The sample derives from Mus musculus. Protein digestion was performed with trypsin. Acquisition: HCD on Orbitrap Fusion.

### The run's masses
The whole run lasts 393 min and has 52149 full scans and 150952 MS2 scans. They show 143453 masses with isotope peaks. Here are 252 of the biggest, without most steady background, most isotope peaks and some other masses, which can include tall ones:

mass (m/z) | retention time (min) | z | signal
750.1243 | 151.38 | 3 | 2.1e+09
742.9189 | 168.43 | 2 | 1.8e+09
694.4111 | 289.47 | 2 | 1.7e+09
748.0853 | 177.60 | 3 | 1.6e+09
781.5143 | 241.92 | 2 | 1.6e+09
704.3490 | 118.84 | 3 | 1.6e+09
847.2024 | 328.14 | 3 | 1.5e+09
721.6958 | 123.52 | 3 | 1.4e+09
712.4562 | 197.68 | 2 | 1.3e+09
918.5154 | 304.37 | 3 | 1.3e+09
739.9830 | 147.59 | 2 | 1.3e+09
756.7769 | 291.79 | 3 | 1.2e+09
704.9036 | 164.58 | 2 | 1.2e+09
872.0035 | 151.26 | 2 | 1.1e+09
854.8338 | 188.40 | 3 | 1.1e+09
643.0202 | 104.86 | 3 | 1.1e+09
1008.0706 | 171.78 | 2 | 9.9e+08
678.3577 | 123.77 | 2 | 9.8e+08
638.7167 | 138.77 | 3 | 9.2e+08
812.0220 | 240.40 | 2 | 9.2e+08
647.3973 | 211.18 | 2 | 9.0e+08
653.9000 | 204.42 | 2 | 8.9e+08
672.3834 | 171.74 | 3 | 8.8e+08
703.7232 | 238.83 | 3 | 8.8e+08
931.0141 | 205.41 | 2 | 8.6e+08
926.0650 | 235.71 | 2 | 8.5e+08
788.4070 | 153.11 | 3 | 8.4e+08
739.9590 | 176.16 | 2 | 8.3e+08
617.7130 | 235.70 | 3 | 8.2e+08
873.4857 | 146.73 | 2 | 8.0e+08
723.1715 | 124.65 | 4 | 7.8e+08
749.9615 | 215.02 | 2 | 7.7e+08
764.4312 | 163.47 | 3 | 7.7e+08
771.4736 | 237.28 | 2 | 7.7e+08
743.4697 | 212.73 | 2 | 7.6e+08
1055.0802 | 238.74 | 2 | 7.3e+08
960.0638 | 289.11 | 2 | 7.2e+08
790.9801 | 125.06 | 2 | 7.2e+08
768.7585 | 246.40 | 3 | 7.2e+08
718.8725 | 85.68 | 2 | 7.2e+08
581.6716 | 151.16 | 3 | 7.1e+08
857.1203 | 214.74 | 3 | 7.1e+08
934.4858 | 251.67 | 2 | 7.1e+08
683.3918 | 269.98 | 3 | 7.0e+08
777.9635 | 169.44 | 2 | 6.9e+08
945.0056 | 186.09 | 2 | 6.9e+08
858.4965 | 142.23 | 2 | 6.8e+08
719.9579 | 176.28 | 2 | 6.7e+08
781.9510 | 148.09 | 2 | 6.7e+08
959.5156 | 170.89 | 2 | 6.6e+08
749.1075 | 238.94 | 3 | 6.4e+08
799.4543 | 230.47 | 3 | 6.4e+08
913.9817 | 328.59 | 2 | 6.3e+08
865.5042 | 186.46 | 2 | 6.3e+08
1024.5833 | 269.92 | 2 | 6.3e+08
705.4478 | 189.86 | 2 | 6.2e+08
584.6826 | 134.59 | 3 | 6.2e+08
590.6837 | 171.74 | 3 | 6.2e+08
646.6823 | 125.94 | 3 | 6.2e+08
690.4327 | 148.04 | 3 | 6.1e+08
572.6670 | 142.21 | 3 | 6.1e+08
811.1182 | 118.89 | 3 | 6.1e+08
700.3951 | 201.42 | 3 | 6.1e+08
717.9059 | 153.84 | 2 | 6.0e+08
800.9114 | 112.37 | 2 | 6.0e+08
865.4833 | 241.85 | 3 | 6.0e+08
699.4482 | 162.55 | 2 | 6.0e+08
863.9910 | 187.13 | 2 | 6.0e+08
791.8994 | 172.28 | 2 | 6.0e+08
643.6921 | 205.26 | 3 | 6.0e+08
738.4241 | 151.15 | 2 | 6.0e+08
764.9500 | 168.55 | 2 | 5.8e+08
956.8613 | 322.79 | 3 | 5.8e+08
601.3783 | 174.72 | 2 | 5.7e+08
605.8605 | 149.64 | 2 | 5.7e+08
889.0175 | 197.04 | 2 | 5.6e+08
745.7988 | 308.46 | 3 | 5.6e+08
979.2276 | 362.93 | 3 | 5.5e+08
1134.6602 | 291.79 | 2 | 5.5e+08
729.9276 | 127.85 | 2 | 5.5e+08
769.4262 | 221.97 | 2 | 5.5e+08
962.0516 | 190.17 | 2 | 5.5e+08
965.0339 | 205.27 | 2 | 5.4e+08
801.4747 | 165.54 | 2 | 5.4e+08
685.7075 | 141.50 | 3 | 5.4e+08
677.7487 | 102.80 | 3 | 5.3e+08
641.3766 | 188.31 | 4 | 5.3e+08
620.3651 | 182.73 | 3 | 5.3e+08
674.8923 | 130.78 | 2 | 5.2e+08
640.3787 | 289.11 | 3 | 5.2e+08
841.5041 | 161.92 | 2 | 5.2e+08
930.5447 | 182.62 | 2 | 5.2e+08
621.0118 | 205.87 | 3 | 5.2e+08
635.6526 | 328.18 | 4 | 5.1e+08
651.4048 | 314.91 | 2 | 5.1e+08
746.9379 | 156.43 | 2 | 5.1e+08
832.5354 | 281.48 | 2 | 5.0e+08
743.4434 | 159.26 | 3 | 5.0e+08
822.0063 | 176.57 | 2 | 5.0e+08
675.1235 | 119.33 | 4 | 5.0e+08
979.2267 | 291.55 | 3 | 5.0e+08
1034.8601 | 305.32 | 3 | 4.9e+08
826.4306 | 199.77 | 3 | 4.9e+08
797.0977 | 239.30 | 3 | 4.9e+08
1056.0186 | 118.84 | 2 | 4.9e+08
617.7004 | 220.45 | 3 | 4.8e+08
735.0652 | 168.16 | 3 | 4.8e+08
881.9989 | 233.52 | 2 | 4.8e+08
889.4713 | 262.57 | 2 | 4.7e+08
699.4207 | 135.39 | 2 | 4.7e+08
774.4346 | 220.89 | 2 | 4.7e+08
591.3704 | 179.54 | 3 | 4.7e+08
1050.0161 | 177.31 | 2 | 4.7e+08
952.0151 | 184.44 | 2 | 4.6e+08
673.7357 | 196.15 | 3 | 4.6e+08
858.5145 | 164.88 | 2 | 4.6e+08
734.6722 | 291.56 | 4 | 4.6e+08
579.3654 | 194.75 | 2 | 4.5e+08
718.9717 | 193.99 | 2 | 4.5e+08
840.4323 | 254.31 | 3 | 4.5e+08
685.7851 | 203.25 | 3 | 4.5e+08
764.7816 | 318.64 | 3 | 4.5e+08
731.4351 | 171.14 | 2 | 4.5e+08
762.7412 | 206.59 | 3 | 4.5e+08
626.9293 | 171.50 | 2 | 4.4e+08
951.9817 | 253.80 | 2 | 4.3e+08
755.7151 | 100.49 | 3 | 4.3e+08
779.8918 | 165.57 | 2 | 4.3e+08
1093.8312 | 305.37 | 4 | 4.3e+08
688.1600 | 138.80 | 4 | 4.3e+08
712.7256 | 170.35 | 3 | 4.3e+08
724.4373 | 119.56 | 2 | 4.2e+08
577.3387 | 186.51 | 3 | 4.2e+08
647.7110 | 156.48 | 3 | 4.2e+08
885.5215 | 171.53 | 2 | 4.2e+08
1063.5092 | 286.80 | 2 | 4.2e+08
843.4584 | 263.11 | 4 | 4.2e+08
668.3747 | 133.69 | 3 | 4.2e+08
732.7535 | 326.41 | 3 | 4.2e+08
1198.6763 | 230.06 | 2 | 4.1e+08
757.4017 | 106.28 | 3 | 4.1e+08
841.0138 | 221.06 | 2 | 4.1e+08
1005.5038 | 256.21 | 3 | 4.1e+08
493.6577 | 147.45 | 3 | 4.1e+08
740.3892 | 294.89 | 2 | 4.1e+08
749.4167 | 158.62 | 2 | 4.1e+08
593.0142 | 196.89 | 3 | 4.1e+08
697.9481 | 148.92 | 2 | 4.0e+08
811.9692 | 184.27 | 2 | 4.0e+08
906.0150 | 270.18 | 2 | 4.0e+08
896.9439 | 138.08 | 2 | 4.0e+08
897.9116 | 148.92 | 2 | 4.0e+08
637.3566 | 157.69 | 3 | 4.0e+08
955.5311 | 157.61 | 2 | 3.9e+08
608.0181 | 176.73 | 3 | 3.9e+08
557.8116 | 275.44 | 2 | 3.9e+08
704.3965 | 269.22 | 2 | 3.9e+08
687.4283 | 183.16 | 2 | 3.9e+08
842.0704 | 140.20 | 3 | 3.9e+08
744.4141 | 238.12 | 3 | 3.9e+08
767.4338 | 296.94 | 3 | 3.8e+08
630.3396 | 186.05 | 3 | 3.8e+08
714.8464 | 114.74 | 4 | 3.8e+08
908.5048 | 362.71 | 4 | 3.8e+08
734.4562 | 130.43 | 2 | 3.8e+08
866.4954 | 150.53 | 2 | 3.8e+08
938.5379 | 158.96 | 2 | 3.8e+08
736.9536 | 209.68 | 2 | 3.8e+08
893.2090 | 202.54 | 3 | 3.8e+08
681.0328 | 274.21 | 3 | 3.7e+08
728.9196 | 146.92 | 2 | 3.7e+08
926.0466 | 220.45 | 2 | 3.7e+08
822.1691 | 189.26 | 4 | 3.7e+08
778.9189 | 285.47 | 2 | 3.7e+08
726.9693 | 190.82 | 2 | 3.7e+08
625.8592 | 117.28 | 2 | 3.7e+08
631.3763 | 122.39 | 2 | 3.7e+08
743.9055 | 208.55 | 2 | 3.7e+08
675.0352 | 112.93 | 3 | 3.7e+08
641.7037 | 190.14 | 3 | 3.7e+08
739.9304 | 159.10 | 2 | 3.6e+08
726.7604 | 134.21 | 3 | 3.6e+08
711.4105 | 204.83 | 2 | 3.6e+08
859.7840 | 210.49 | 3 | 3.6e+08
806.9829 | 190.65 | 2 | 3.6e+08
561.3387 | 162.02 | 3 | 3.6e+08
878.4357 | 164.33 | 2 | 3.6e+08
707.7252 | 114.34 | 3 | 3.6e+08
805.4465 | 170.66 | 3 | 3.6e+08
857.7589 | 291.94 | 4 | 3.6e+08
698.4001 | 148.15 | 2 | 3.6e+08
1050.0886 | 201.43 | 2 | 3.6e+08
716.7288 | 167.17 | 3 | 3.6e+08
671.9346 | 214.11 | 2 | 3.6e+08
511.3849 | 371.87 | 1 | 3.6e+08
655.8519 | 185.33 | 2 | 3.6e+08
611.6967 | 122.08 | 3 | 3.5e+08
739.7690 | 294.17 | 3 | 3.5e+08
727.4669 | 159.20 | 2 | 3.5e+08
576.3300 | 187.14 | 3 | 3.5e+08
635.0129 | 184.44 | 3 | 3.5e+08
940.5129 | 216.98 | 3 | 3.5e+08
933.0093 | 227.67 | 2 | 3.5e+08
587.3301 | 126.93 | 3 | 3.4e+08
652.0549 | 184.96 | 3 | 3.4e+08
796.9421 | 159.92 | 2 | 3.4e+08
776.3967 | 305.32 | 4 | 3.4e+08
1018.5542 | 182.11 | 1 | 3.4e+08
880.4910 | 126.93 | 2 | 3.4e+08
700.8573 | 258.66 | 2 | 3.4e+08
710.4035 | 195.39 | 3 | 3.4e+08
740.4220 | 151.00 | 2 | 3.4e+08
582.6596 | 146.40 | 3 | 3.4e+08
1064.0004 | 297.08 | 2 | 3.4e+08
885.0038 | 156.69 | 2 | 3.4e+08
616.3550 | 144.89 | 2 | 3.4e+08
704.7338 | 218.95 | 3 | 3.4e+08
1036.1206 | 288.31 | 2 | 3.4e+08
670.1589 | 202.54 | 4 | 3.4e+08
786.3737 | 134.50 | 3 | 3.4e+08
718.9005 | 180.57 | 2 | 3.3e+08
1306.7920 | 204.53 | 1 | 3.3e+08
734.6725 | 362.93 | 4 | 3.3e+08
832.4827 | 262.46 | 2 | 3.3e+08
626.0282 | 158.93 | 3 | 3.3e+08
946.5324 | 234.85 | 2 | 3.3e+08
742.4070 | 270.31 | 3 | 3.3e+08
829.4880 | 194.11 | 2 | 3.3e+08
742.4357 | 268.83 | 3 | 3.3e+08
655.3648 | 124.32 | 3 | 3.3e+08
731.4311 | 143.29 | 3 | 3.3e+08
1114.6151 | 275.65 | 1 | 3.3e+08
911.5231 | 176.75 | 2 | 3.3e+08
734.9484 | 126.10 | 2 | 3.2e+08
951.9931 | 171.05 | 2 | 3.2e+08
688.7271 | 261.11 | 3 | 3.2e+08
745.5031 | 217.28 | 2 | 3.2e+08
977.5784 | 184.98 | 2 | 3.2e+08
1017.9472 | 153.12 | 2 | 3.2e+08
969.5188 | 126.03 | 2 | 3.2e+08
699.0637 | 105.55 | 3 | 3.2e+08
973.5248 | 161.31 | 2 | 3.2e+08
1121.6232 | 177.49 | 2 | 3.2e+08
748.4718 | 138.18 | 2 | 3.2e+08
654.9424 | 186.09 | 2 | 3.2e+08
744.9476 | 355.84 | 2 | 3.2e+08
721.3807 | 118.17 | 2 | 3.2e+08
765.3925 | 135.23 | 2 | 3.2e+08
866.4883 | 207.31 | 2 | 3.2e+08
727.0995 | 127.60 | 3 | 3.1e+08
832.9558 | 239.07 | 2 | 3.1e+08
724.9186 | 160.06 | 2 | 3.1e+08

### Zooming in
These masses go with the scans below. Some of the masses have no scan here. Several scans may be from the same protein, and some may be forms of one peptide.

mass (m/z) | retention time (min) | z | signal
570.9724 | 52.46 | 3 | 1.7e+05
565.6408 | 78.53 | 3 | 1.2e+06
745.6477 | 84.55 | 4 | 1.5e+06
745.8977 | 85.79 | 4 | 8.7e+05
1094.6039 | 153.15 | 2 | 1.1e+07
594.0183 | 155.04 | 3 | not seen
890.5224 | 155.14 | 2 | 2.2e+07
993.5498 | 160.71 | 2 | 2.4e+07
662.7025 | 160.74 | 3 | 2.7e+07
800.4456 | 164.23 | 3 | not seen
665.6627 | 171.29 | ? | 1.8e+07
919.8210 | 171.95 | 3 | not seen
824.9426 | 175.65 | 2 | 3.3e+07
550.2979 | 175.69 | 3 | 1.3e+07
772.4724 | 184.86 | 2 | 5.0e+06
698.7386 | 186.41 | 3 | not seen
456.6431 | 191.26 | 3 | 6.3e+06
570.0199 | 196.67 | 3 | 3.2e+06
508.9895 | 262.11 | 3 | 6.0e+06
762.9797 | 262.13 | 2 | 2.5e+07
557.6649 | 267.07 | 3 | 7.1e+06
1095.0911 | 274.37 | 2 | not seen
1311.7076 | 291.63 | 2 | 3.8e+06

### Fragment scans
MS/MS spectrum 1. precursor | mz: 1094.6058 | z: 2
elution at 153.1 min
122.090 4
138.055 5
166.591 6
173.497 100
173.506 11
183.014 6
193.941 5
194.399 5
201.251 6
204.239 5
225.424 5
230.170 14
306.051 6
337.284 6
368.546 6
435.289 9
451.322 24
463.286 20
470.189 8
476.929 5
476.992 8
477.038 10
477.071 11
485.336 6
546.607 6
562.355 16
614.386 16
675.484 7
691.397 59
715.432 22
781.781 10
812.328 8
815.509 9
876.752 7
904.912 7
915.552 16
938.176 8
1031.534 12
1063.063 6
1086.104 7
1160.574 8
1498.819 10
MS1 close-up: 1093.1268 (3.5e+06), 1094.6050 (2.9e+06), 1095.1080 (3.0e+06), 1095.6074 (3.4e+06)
Peak assignments:
435.289  a2
451.322  y1
463.286  b2
470.189  EPQD internal
562.355  b3
614.386  y2
691.397  b4
715.432  y3
915.552  y5
1031.534  b7
1086.104  prec-NH3(2+)
1160.574  b8
Leading candidate: [TMTpro]-GTVEPQDEITVTYK[TMTpro]
Confidence: 0.99
From: Calcium uniporter regulatory subunit MCUb, mitochondrial (Mcub, Q810S1)

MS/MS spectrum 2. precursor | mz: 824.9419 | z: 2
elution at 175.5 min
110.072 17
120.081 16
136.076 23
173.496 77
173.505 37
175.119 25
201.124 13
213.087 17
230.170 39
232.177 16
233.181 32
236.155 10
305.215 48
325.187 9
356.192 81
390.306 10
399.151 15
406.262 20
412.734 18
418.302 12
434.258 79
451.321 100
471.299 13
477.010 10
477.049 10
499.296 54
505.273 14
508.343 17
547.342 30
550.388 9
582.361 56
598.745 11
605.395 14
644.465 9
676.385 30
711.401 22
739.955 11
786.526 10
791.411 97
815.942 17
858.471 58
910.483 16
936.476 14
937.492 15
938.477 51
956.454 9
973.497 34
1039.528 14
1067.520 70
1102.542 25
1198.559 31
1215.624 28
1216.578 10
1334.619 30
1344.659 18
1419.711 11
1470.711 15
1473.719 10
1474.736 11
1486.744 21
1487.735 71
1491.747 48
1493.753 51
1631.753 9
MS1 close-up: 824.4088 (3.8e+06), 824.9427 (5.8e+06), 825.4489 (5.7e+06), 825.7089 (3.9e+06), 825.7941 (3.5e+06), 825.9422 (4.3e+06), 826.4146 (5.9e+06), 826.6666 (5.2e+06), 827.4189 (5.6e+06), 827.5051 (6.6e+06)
Peak assignments:
120.081  immonium F
305.215  tag ion
406.262  a1
434.258  b1
451.321  y1
547.342  b2
582.361  y2
676.385  b3
711.401  y3
791.411  b4
815.942  prec-H2O(2+)
858.471  y4
910.483  a5
938.477  b5
973.497  y5
1039.528  a6
1067.520  b6
1102.542  y6
1198.559  b7
1215.624  y7
Leading candidate: [TMTpro]-ELEDFEMK[TMTpro]
Confidence: 0.99
From: ATP-binding cassette sub-family F member 2 (Abcf2, Q99LE6)

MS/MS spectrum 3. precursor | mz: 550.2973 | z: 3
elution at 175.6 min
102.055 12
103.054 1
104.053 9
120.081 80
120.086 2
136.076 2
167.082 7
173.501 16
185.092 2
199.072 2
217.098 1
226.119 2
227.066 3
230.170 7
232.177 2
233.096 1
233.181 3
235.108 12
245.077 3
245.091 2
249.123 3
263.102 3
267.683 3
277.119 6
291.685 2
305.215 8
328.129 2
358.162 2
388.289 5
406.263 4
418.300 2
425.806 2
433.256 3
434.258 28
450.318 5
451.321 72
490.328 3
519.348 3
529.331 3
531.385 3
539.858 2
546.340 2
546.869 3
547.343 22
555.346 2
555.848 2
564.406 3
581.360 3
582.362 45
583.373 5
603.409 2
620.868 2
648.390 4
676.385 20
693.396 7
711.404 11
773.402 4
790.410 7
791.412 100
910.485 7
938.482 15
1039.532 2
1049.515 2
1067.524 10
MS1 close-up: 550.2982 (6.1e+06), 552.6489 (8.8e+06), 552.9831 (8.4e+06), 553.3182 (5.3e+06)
The same neutral mass as scan 2, at another charge and at about the same time. Recurring here: scan 2's b2, b3, b4, b5, b6, y1, y2 and y3.
Peak assignments:
102.055  immonium E
104.053  immonium M
120.081  immonium F
227.066  ED-H2O internal
235.108  DF-CO internal
245.077  ED internal
249.123  FE-CO internal
263.102  DF internal
277.119  FE internal
291.685  y2(2+)
305.215  tag ion
358.162  LED internal
406.263  a1
434.258  b1
451.321  y1
519.348  a2
529.331  b2-H2O
547.343  b2
582.362  y2
648.390  a3
676.385  b3
693.396  y3-H2O
711.404  y3
773.402  b4-H2O
791.412  b4
910.485  a5
938.482  b5
1039.532  a6
1049.515  b6-H2O
1067.524  b6
Leading candidate: [TMTpro]-ELEDFEMK[TMTpro]
Confidence: 0.99
From: ATP-binding cassette sub-family F member 2 (Abcf2, Q99LE6)

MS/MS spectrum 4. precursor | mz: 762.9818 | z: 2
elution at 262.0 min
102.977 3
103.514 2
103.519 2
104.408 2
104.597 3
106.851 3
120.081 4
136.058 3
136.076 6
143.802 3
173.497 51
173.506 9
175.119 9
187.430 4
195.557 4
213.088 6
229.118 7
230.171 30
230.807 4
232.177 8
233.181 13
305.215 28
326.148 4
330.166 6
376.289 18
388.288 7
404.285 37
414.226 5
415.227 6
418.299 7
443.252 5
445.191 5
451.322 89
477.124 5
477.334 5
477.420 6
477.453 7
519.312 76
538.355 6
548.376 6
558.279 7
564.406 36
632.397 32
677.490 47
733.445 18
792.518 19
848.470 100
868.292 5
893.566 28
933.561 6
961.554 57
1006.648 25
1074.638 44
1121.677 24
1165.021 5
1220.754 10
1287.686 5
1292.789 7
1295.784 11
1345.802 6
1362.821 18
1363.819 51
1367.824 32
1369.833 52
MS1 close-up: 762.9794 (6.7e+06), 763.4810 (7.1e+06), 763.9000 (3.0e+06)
Peak assignments:
229.118  DI internal
305.215  tag ion
330.166  DIT internal
376.289  a1
404.285  b1
443.252  ITDL internal
451.322  y1
519.312  b2
564.406  y2
632.397  b3
677.490  y3
733.445  b4
792.518  y4
848.470  b5
893.566  y5
933.561  a6
961.554  b6
1006.648  y6
1074.638  b7
1121.677  y7
Leading candidate: [TMTpro]-VDITDLIK[TMTpro]
Confidence: 0.99
From: TBC1 domain family member 8B (Tbc1d8b, A3KGB4)

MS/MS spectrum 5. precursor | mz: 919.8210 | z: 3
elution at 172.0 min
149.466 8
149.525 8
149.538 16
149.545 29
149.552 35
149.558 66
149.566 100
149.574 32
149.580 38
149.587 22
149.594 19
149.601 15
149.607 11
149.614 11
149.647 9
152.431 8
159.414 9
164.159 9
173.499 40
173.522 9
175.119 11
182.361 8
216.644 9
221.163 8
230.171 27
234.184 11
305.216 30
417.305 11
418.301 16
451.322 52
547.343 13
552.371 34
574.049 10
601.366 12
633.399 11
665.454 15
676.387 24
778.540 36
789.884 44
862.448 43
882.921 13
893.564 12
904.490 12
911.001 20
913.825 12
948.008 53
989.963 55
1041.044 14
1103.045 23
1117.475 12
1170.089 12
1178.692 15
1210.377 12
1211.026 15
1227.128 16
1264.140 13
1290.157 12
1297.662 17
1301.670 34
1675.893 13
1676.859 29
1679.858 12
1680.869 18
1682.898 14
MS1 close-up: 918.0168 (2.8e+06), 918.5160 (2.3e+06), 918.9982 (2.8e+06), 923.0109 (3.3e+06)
Peak assignments:
305.216  tag ion
418.301  b1
451.322  y1
547.343  b2
552.371  y2
665.454  y3
676.387  b3
778.540  y4
789.884  b12(2+)
862.448  b5
882.921  b14(2+)
893.564  y5
913.825  prec-NH3(3+)
948.008  y15(2+)
989.963  b16(2+)
1041.044  y17(2+)
1103.045  b18(2+)
1170.089  y19(2+)
1178.692  y8
Leading candidate: [TMTpro]-IEEAN[Deamidated]GRETTGDGEVDLLTK[TMTpro] picked at isotope +1
Confidence: 0.90
From: ATP-binding cassette sub-family F member 2 (Abcf2, Q99LE6)

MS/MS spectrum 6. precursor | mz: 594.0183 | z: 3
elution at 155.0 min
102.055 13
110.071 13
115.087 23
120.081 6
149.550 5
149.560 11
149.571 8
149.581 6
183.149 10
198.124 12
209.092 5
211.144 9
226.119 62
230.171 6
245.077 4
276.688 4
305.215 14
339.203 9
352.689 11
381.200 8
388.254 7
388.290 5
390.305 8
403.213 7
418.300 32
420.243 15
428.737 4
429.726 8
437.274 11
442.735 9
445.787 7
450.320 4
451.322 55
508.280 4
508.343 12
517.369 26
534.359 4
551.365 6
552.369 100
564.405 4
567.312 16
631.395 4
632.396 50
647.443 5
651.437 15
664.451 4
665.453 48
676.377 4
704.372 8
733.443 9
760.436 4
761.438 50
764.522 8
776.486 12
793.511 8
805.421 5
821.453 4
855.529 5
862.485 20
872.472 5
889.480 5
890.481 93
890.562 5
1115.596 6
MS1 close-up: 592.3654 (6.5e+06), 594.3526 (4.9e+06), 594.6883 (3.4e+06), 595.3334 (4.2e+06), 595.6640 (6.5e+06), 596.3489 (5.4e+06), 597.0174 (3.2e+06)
Peak assignments:
102.055  immonium E
198.124  PQ-CO internal
226.119  PQ internal
245.077  DE internal
276.688  y2(2+)
305.215  tag ion
339.203  PQL internal
388.254  y4-H2O(2+)
390.305  a1
418.300  b1
437.274  y5-NH3(2+)
445.787  y5(2+)
451.322  y1
517.369  b2
534.359  y2-H2O
552.369  y2
632.396  b3
647.443  y3-H2O
665.453  y3
733.443  a4
761.438  b4
776.486  y4-NH3
793.511  y4
862.485  a5
872.472  b5-H2O
890.481  b5
890.562  y5
1115.596  b7
Leading candidate: [TMTpro]-LVDEEPQLTK[TMTpro]
Confidence: 0.99
From: ATP-binding cassette sub-family F member 2 (Abcf2, Q99LE6)

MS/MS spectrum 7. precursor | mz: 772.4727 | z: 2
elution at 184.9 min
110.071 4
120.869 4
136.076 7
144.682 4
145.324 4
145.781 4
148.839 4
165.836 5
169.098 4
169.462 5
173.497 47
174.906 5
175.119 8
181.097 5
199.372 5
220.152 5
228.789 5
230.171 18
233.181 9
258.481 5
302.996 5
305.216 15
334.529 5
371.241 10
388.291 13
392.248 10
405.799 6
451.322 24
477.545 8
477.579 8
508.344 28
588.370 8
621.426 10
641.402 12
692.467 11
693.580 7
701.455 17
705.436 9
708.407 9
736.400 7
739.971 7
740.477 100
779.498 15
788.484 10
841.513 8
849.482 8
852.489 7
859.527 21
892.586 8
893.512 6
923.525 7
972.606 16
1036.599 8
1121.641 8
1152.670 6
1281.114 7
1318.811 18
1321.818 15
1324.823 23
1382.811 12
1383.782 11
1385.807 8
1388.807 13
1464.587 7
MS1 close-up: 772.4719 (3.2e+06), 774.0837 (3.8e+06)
Peak assignments:
305.216  tag ion
392.248  b1
451.322  y1
508.344  y2
588.370  b3-CH4SO
621.426  y3
692.467  y4
701.455  b4-CH4SO
740.477  prec-CH4SO(2+)
779.498  y5
788.484  b5-CH4SO
852.489  b5
859.527  b6-CH4SO
892.586  y6
923.525  b6
972.606  b7-CH4SO
1036.599  b7
Leading candidate: [TMTpro]-SM[Oxidation]LLSAIGK[TMTpro]
Confidence: 0.99
From: ATP-binding cassette sub-family F member 2 (Abcf2, Q99LE6)

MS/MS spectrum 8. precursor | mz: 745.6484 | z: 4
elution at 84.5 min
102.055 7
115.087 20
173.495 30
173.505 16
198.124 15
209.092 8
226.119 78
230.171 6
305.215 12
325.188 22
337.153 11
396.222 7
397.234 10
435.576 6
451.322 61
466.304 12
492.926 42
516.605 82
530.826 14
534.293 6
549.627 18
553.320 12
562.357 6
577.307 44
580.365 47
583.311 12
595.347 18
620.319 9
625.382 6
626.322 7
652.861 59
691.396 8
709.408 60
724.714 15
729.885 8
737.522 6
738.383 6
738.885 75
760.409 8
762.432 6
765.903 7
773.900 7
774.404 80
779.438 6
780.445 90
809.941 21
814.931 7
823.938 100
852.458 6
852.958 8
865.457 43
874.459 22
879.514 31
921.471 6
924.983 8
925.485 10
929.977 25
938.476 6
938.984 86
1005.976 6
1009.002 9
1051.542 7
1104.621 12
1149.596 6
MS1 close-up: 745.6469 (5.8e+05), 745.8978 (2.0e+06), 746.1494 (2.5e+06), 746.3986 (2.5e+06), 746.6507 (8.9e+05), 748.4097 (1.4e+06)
Peak assignments:
102.055  immonium E
305.215  tag ion
325.188  PQV internal
396.222  PQVA internal
397.234  b5(3+)
451.322  y1
466.304  b3(2+)
530.826  b4(2+)
562.357  y2-H2O
580.365  y2
595.347  b5(2+)
691.396  y3-H2O
709.408  y3
729.885  b8-NH3(2+)
737.522  b1
762.432  y4-H2O
780.445  y4
814.931  b10-NH3(2+)
865.457  b11-NH3(2+)
879.514  y5
929.977  b12-NH3(2+)
1104.621  y7
Leading candidate: [TMTpro]-K[TMTpro]GHEENGDAVTEPQVAEEK[TMTpro]
Confidence: 0.90
From: ATP-binding cassette sub-family F member 2 (Abcf2, Q99LE6)

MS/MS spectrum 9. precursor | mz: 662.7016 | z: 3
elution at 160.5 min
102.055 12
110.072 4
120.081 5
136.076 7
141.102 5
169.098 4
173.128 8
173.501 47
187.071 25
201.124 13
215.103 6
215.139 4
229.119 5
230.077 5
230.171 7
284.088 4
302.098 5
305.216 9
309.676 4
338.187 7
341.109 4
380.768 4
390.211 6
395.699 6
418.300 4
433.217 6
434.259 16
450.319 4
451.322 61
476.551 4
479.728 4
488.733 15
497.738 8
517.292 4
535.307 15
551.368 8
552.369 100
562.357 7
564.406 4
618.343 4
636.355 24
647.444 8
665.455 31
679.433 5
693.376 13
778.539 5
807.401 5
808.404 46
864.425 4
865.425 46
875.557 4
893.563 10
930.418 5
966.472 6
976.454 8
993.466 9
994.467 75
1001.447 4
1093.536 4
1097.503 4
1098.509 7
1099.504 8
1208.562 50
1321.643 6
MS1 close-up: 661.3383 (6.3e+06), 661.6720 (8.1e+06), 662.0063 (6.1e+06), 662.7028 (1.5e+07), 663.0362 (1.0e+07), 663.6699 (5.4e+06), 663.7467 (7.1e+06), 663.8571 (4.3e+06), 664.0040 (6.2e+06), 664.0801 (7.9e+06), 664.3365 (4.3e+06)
Peak assignments:
102.055  immonium E
187.071  GE internal
201.124  EV-CO internal
215.103  VD internal
215.139  LT internal
229.119  EV internal
230.077  GDG internal
284.088  DGE-H2O internal
302.098  DGE internal
305.216  tag ion
380.768  y4-H2O(2+)
434.259  b1
451.322  y1
517.292  b2-H2O
535.307  b2
552.369  y2
618.343  b3-H2O
636.355  b3
647.444  y3-H2O
665.455  y3
693.376  b4
778.539  y4
808.404  b5
865.425  b6
875.557  y5-H2O
893.563  y5
966.472  a7
976.454  b7-H2O
994.467  b7
1093.536  b8
1208.562  b9
1321.643  b10
Leading candidate: [TMTpro]-ETTGDGEVDLLTK[TMTpro]
Confidence: 0.99
From: ATP-binding cassette sub-family F member 2 (Abcf2, Q99LE6)

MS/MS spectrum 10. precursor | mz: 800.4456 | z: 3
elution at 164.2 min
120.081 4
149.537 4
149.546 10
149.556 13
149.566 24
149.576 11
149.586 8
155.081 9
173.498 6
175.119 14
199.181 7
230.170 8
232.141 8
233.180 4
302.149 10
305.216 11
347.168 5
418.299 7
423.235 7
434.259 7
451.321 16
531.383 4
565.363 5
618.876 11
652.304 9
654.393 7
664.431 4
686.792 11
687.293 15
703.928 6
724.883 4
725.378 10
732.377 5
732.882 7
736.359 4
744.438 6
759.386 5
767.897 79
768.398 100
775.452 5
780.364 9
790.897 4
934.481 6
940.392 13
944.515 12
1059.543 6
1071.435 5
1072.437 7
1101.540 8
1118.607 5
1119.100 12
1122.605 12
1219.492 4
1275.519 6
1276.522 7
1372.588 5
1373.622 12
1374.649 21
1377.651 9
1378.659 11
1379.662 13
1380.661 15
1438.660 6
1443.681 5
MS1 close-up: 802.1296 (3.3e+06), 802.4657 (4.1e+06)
Peak assignments:
175.119  y1
305.216  tag ion
418.299  b1
531.383  b2
744.438  y7
934.481  y14(2+)
944.515  y9
1059.543  y10
Leading candidate: [TMTpro]-LLTC[Carbamidomethyl]K[TMTpro]DDAEAVTALNR picked at isotope +1
Confidence: 0.75
From: TBC1 domain family member 8B (Tbc1d8b, A3KGB4), if the peptide is right

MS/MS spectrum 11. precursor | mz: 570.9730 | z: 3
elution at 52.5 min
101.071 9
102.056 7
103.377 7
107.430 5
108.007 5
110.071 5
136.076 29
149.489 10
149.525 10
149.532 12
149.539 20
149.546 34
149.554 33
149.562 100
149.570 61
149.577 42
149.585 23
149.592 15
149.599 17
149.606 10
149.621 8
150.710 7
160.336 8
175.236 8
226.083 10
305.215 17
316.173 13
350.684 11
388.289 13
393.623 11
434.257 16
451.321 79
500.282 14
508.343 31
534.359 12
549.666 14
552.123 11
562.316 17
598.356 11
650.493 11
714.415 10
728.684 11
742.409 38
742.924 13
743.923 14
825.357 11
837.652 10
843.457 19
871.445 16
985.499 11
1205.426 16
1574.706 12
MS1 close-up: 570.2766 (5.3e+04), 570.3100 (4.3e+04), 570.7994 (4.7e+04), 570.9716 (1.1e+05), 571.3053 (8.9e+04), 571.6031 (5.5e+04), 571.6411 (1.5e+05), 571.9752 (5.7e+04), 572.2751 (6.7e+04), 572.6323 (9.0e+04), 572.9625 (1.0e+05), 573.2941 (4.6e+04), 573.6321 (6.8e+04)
Peak assignments:
101.071  immonium Q
102.056  immonium E
305.215  tag ion
451.321  y1
500.282  b4
534.359  y2-CH4SO
598.356  y2
714.415  a6
742.409  b6
843.457  a7
871.445  b7
985.499  b8
Leading candidate: TRLELEENQM[Oxidation]K[TMTpro]
Confidence: 0.99
From: ATP-binding cassette sub-family F member 2 (Abcf2, Q99LE6)

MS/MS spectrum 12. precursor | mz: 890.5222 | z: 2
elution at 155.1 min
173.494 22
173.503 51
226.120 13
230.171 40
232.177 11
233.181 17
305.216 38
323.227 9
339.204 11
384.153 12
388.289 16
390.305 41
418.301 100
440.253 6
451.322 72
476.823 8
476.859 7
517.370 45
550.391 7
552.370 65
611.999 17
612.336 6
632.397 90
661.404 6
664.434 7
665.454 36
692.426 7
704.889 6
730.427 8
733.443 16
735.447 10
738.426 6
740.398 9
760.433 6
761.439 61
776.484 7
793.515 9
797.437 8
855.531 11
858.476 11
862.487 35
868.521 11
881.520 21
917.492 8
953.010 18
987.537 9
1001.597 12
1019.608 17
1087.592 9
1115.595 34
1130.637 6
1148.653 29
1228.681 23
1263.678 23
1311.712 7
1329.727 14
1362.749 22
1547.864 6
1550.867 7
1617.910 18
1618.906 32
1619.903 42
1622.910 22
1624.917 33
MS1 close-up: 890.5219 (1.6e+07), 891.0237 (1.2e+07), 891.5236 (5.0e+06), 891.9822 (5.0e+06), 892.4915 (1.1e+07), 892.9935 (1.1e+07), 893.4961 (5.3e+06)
The same neutral mass as scan 6, in a different charge state and at about the same time. Recurring here: scan 6's b2, b3, b4, b7, y1, y2, y3 and y4.
Peak assignments:
226.120  PQ internal
305.216  tag ion
339.204  PQL internal
390.305  a1
418.301  b1
440.253  PQLT internal
451.322  y1
517.370  b2
552.370  y2
632.397  b3
665.454  y3
733.443  a4
761.439  b4
776.484  y4-NH3
793.515  y4
881.520  prec-H2O(2+)
987.537  b6
1001.597  y6-H2O
1019.608  y6
1115.595  b7
1130.637  y7-H2O
1148.653  y7
1228.681  b8
1263.678  y8
1311.712  b9-H2O
1329.727  b9
1362.749  y9
Leading candidate: [TMTpro]-LVDEEPQLTK[TMTpro]
Confidence: 0.95
From: ATP-binding cassette sub-family F member 2 (Abcf2, Q99LE6)

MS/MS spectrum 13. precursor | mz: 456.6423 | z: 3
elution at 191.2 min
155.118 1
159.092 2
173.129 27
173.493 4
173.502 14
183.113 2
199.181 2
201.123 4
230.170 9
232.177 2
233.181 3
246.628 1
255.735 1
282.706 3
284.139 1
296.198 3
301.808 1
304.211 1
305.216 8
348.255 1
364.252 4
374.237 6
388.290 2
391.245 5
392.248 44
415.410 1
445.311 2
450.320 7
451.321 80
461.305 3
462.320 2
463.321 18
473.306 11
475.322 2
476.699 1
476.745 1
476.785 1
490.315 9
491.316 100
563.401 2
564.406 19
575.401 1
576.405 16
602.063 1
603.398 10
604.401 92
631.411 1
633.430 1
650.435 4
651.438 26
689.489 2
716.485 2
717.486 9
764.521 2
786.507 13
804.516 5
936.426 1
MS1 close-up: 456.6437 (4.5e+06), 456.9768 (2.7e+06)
Peak assignments:
173.129  IS-CO internal
183.113  IS-H2O internal
201.123  IS internal
282.706  y2(2+)
305.216  tag ion
364.252  a1
392.248  b1
451.321  y1
463.321  a2
473.306  b2-H2O
491.316  b2
564.406  y2
576.405  a3
604.401  b3
633.430  y3-H2O
651.438  y3
689.489  a4
717.486  b4
764.521  y4
786.507  b5-H2O
804.516  b5
Leading candidate: [TMTpro]-SVIISIK[TMTpro]
Confidence: 0.60
Other contenders: [TMTpro]-SVLISLK[TMTpro], 0.35
The I/L forms fit the peaks equally well.
From: TBC1 domain family member 8B (Tbc1d8b, A3KGB4) (or a close relative)

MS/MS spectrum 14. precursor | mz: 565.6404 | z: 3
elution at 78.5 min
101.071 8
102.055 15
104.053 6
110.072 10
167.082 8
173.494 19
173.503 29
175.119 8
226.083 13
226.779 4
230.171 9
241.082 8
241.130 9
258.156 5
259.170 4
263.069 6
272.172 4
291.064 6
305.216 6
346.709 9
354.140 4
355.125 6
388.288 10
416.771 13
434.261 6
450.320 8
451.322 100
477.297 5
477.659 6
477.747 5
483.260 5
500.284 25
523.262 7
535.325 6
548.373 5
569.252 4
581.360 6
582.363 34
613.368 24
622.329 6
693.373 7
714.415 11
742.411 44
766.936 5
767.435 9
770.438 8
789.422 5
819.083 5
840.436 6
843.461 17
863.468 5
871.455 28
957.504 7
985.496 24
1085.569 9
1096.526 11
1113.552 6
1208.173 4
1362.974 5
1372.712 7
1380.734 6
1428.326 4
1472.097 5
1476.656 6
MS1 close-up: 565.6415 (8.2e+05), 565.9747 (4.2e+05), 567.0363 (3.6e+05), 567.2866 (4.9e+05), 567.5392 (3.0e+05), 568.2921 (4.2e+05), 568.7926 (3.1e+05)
Compared with scan 11, the neutral mass is about 16.00 Da lighter. Shared peaks include that scan's b4, b6, b7, b8 and y1. Shifted by that mass: scan 11's y2 to 582.363.
Peak assignments:
101.071  immonium Q
102.055  immonium E
104.053  immonium M
241.130  b2-NH3
258.156  b2
305.216  tag ion
451.322  y1
483.260  b4-NH3
500.284  b4
582.363  y2
613.368  b5
714.415  a6
742.411  b6
843.461  a7
871.455  b7
957.504  a8
985.496  b8
1096.526  b9-NH3
1113.552  b9
Leading candidate: TRLELEENQMK[TMTpro]
Confidence: 0.99
From: ATP-binding cassette sub-family F member 2 (Abcf2, Q99LE6)

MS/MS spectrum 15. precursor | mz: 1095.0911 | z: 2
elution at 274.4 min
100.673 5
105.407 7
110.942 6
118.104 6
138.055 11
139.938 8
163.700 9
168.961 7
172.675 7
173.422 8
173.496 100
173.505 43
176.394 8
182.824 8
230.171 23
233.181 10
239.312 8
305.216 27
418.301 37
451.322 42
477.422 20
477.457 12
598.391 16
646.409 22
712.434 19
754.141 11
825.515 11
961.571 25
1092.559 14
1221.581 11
Peak assignments:
305.216  tag ion
418.301  b1
451.322  y1
598.391  y2
646.409  b3
712.434  y3
825.515  y4
Leading candidate: [TMTpro]-LLDENSDC[Carbamidomethyl]LINFK[TMTpro]
Confidence: 0.99
From: TBC1 domain family member 8B (Tbc1d8b, A3KGB4)

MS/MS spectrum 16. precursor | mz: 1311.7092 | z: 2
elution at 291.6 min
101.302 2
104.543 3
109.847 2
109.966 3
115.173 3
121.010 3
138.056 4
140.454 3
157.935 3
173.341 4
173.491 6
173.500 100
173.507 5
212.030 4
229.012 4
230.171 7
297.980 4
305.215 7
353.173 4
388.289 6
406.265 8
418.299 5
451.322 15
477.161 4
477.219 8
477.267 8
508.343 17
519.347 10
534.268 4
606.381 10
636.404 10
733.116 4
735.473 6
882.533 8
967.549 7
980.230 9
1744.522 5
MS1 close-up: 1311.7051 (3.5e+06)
Peak assignments:
305.215  tag ion
406.265  b1
451.322  y1
508.343  y2
519.347  b2
606.381  b3
636.404  y3
735.473  y4
882.533  y5
967.549  b6
Leading candidate: [TMTpro]-TLSVFDSNEDITNFVQGK[TMTpro]
Confidence: 0.90
From: TBC1 domain family member 8B (Tbc1d8b, A3KGB4)

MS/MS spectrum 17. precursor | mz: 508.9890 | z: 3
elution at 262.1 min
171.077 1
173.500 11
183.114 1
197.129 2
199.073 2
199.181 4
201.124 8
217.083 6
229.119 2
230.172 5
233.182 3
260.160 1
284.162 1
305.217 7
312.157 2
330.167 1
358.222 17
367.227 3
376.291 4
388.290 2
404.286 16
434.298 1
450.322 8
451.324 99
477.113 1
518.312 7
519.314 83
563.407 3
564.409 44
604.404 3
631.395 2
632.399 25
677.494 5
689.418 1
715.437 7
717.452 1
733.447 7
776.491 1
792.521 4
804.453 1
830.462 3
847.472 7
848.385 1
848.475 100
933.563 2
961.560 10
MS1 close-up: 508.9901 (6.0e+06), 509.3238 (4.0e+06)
Same neutral mass as scan 4, in a different charge state and at about the same time. Recurring here: that scan's b3, b4, b5, b6, y1, y2, y3 and y4.
Peak assignments:
199.073  TD-H2O internal
201.124  DI-CO internal
217.083  TD internal
229.119  DI internal
305.217  tag ion
312.157  DIT-H2O internal
330.167  DIT internal
376.291  a1
404.286  b1
434.298  y1-NH3
451.324  y1
519.314  b2
564.409  y2
604.404  a3
632.399  b3
677.494  y3
715.437  b4-H2O
733.447  b4
792.521  y4
830.462  b5-H2O
848.475  b5
933.563  a6
961.560  b6
Leading candidate: [TMTpro]-VDITDLIK[TMTpro]
Confidence: 0.99
From: TBC1 domain family member 8B (Tbc1d8b, A3KGB4)

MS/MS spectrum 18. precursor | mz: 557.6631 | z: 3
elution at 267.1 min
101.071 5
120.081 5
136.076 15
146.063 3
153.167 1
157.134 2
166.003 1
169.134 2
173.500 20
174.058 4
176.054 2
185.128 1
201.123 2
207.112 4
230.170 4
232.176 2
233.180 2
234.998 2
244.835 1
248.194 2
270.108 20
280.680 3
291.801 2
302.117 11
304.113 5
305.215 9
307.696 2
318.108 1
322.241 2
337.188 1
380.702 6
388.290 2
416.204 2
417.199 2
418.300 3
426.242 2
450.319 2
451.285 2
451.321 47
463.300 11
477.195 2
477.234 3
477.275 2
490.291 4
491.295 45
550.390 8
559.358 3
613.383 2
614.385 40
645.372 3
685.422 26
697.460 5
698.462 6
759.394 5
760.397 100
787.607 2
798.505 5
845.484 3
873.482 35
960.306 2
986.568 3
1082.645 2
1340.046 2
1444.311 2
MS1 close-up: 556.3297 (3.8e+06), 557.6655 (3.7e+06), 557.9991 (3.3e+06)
Peak assignments:
136.076  immonium Y
157.134  LA-CO internal
185.128  LA internal
270.108  PGD internal
305.215  tag ion
307.696  y2(2+)
451.321  y1
463.300  a1
491.295  b1
614.385  y2
645.372  b3
685.422  y3
760.397  b4
798.505  y4
845.484  a5
873.482  b5
986.568  b6
Leading candidate: [TMTpro]-WPGDILAYK[TMTpro]
Confidence: 0.99
From: ATP-binding cassette sub-family F member 2 (Abcf2, Q99LE6)

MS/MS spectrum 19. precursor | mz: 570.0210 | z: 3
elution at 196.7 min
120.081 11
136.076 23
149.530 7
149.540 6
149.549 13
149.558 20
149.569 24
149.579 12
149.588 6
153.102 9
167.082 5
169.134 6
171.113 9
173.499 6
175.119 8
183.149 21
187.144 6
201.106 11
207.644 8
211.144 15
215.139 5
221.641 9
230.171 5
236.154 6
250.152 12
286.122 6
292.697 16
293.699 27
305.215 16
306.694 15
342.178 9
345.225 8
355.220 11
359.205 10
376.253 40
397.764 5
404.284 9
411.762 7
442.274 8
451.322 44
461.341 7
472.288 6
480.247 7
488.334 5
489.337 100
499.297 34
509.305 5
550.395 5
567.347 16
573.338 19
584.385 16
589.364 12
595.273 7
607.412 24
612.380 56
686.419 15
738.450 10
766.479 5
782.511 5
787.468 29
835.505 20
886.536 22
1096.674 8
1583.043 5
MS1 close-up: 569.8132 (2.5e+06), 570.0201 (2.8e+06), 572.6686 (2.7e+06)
Peak assignments:
175.119  y1
221.641  b1(2+)
250.152  b2(2+)
305.215  tag ion
306.694  b3(2+)
342.178  y3-NH3
355.220  b4(2+)
359.205  y3
411.762  b5(2+)
442.274  b1
472.288  y4
499.297  b2
573.338  y5
584.385  a3
612.380  b3
686.419  y6
787.468  y7
886.536  y8
1096.674  y10
Leading candidate: [TMTpro]-HGLPLVTLTLPSR
Confidence: 0.99
From: Calcium uniporter regulatory subunit MCUb, mitochondrial (Mcub, Q810S1)

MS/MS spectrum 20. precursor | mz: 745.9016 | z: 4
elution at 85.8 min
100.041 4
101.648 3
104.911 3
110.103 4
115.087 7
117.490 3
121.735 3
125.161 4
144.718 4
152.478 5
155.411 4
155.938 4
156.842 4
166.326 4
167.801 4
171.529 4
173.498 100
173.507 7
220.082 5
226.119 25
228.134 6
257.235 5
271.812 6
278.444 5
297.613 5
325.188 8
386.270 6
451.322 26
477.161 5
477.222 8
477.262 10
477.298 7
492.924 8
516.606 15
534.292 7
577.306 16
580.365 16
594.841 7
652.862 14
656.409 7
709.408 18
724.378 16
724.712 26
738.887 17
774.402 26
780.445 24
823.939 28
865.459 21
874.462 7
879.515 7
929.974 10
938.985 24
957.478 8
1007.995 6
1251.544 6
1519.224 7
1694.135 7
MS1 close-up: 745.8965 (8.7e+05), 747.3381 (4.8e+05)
Compared with scan 8, the neutral mass is about 1.01 Da heavier. The peaks in common include scan 8's y1, y2, y3, y4 and y5.
Peak assignments:
226.119  PQ internal
228.134  QV internal
325.188  PQV internal
451.322  y1
492.924  b8(3+)
516.606  b9(3+)
580.365  y2
652.862  b6(2+)
709.408  y3
738.887  b8(2+)
774.402  b9(2+)
780.445  y4
823.939  b10(2+)
865.459  b11-H2O(2+)
874.462  b11(2+)
879.515  y5
929.974  b12-H2O(2+)
938.985  b12(2+)
Leading candidate: [TMTpro]-K[TMTpro]GHEEN[Deamidated]GDAVTEPQVAEEK[TMTpro]
Confidence: 0.95
From: ATP-binding cassette sub-family F member 2 (Abcf2, Q99LE6)

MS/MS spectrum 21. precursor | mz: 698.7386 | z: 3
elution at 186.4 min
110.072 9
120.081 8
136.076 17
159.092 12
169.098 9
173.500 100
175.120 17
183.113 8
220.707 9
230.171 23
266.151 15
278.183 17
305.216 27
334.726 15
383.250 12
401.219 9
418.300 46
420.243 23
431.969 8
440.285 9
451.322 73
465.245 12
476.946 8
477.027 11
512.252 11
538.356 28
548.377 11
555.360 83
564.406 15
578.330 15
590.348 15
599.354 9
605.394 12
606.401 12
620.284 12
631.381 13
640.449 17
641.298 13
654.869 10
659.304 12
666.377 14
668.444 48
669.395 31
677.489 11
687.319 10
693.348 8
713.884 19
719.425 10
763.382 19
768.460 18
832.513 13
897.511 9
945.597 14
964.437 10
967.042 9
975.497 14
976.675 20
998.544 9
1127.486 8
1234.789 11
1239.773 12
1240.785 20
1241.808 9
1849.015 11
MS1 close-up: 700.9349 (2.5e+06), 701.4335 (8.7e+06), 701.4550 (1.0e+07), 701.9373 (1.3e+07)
Peak assignments:
110.072  immonium H
136.076  immonium Y
169.098  PA internal
266.151  PPA internal
278.183  b2(2+)
305.216  tag ion
334.726  b3(2+)
383.250  b4(2+)
418.300  b1
451.322  y1
538.356  y2
555.360  b2
590.348  b8-H2O(2+)
599.354  b8(2+)
640.449  a3
654.869  b9-H2O(2+)
659.304  PPAYTE internal
668.444  b3
669.395  y3
713.884  y10(2+)
768.460  y4
897.511  y5
Leading candidate: [TMTpro]-LHIPPAYTEVMSK[TMTpro]
Confidence: 0.99
From: TBC1 domain family member 8B (Tbc1d8b, A3KGB4)

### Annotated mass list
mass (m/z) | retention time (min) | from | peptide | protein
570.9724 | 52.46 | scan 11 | TRLELEENQM[Oxidation]K[TMTpro] | Abcf2
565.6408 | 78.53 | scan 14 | TRLELEENQMK[TMTpro] | Abcf2
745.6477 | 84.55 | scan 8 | [TMTpro]-K[TMTpro]GHEENGDAVTEPQVAEEK[TMTpro] | Abcf2
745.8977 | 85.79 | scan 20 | [TMTpro]-K[TMTpro]GHEEN[Deamidated]GDAVTEPQVAEEK[TMTpro] | Abcf2
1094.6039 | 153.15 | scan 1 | [TMTpro]-GTVEPQDEITVTYK[TMTpro] | Mcub
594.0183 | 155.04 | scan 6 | [TMTpro]-LVDEEPQLTK[TMTpro] | Abcf2
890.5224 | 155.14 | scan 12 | [TMTpro]-LVDEEPQLTK[TMTpro] | Abcf2
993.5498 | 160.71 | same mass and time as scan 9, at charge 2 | [TMTpro]-ETTGDGEVDLLTK[TMTpro] | Abcf2
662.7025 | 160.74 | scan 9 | [TMTpro]-ETTGDGEVDLLTK[TMTpro] | Abcf2
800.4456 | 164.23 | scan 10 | [TMTpro]-LLTC[Carbamidomethyl]K[TMTpro]DDAEAVTALNR picked at isotope +1 (uncertain) | Tbc1d8b, if the peptide is right
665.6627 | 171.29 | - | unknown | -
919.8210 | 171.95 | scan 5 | [TMTpro]-IEEAN[Deamidated]GRETTGDGEVDLLTK[TMTpro] picked at isotope +1 | Abcf2
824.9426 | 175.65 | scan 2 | [TMTpro]-ELEDFEMK[TMTpro] | Abcf2
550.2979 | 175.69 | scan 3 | [TMTpro]-ELEDFEMK[TMTpro] | Abcf2
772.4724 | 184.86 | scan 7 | [TMTpro]-SM[Oxidation]LLSAIGK[TMTpro] | Abcf2
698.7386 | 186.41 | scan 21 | [TMTpro]-LHIPPAYTEVMSK[TMTpro] | Tbc1d8b
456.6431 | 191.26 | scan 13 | [TMTpro]-SVIISIK[TMTpro] (I or L uncertain) | Tbc1d8b (or a close relative)
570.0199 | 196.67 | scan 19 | [TMTpro]-HGLPLVTLTLPSR | Mcub
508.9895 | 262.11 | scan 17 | [TMTpro]-VDITDLIK[TMTpro] | Tbc1d8b
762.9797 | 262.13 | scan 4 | [TMTpro]-VDITDLIK[TMTpro] | Tbc1d8b
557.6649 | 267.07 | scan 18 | [TMTpro]-WPGDILAYK[TMTpro] | Abcf2
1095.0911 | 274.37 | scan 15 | [TMTpro]-LLDENSDC[Carbamidomethyl]LINFK[TMTpro] | Tbc1d8b
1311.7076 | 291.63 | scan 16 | [TMTpro]-TLSVFDSNEDITNFVQGK[TMTpro] | Tbc1d8b

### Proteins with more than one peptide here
- Scans 1 and 19: 2 peptides of Calcium uniporter regulatory subunit MCUb, mitochondrial (Mcub, Q810S1). These scans cover residues 61-87 of its 345 residues.
- Scans 2, 3, 5, 6, 7, 8, 9, 11, 12, 14, 18 and 20: 8 peptides of ATP-binding cassette sub-family F member 2 (Abcf2, Q99LE6). These scans cover residues 25-71, 130-138, 321-331, 599-607 and 614-623 of its 628 residues.
- Scans 4, 13, 15, 16, 17 and 21: 5 peptides of TBC1 domain family member 8B (Tbc1d8b, A3KGB4). These scans cover residues 101-118, 358-364, 739-746, 868-880 and 904-916 of its 1114 residues. 1 of the peptides could also come from a close relative. Scan 10 may belong here too.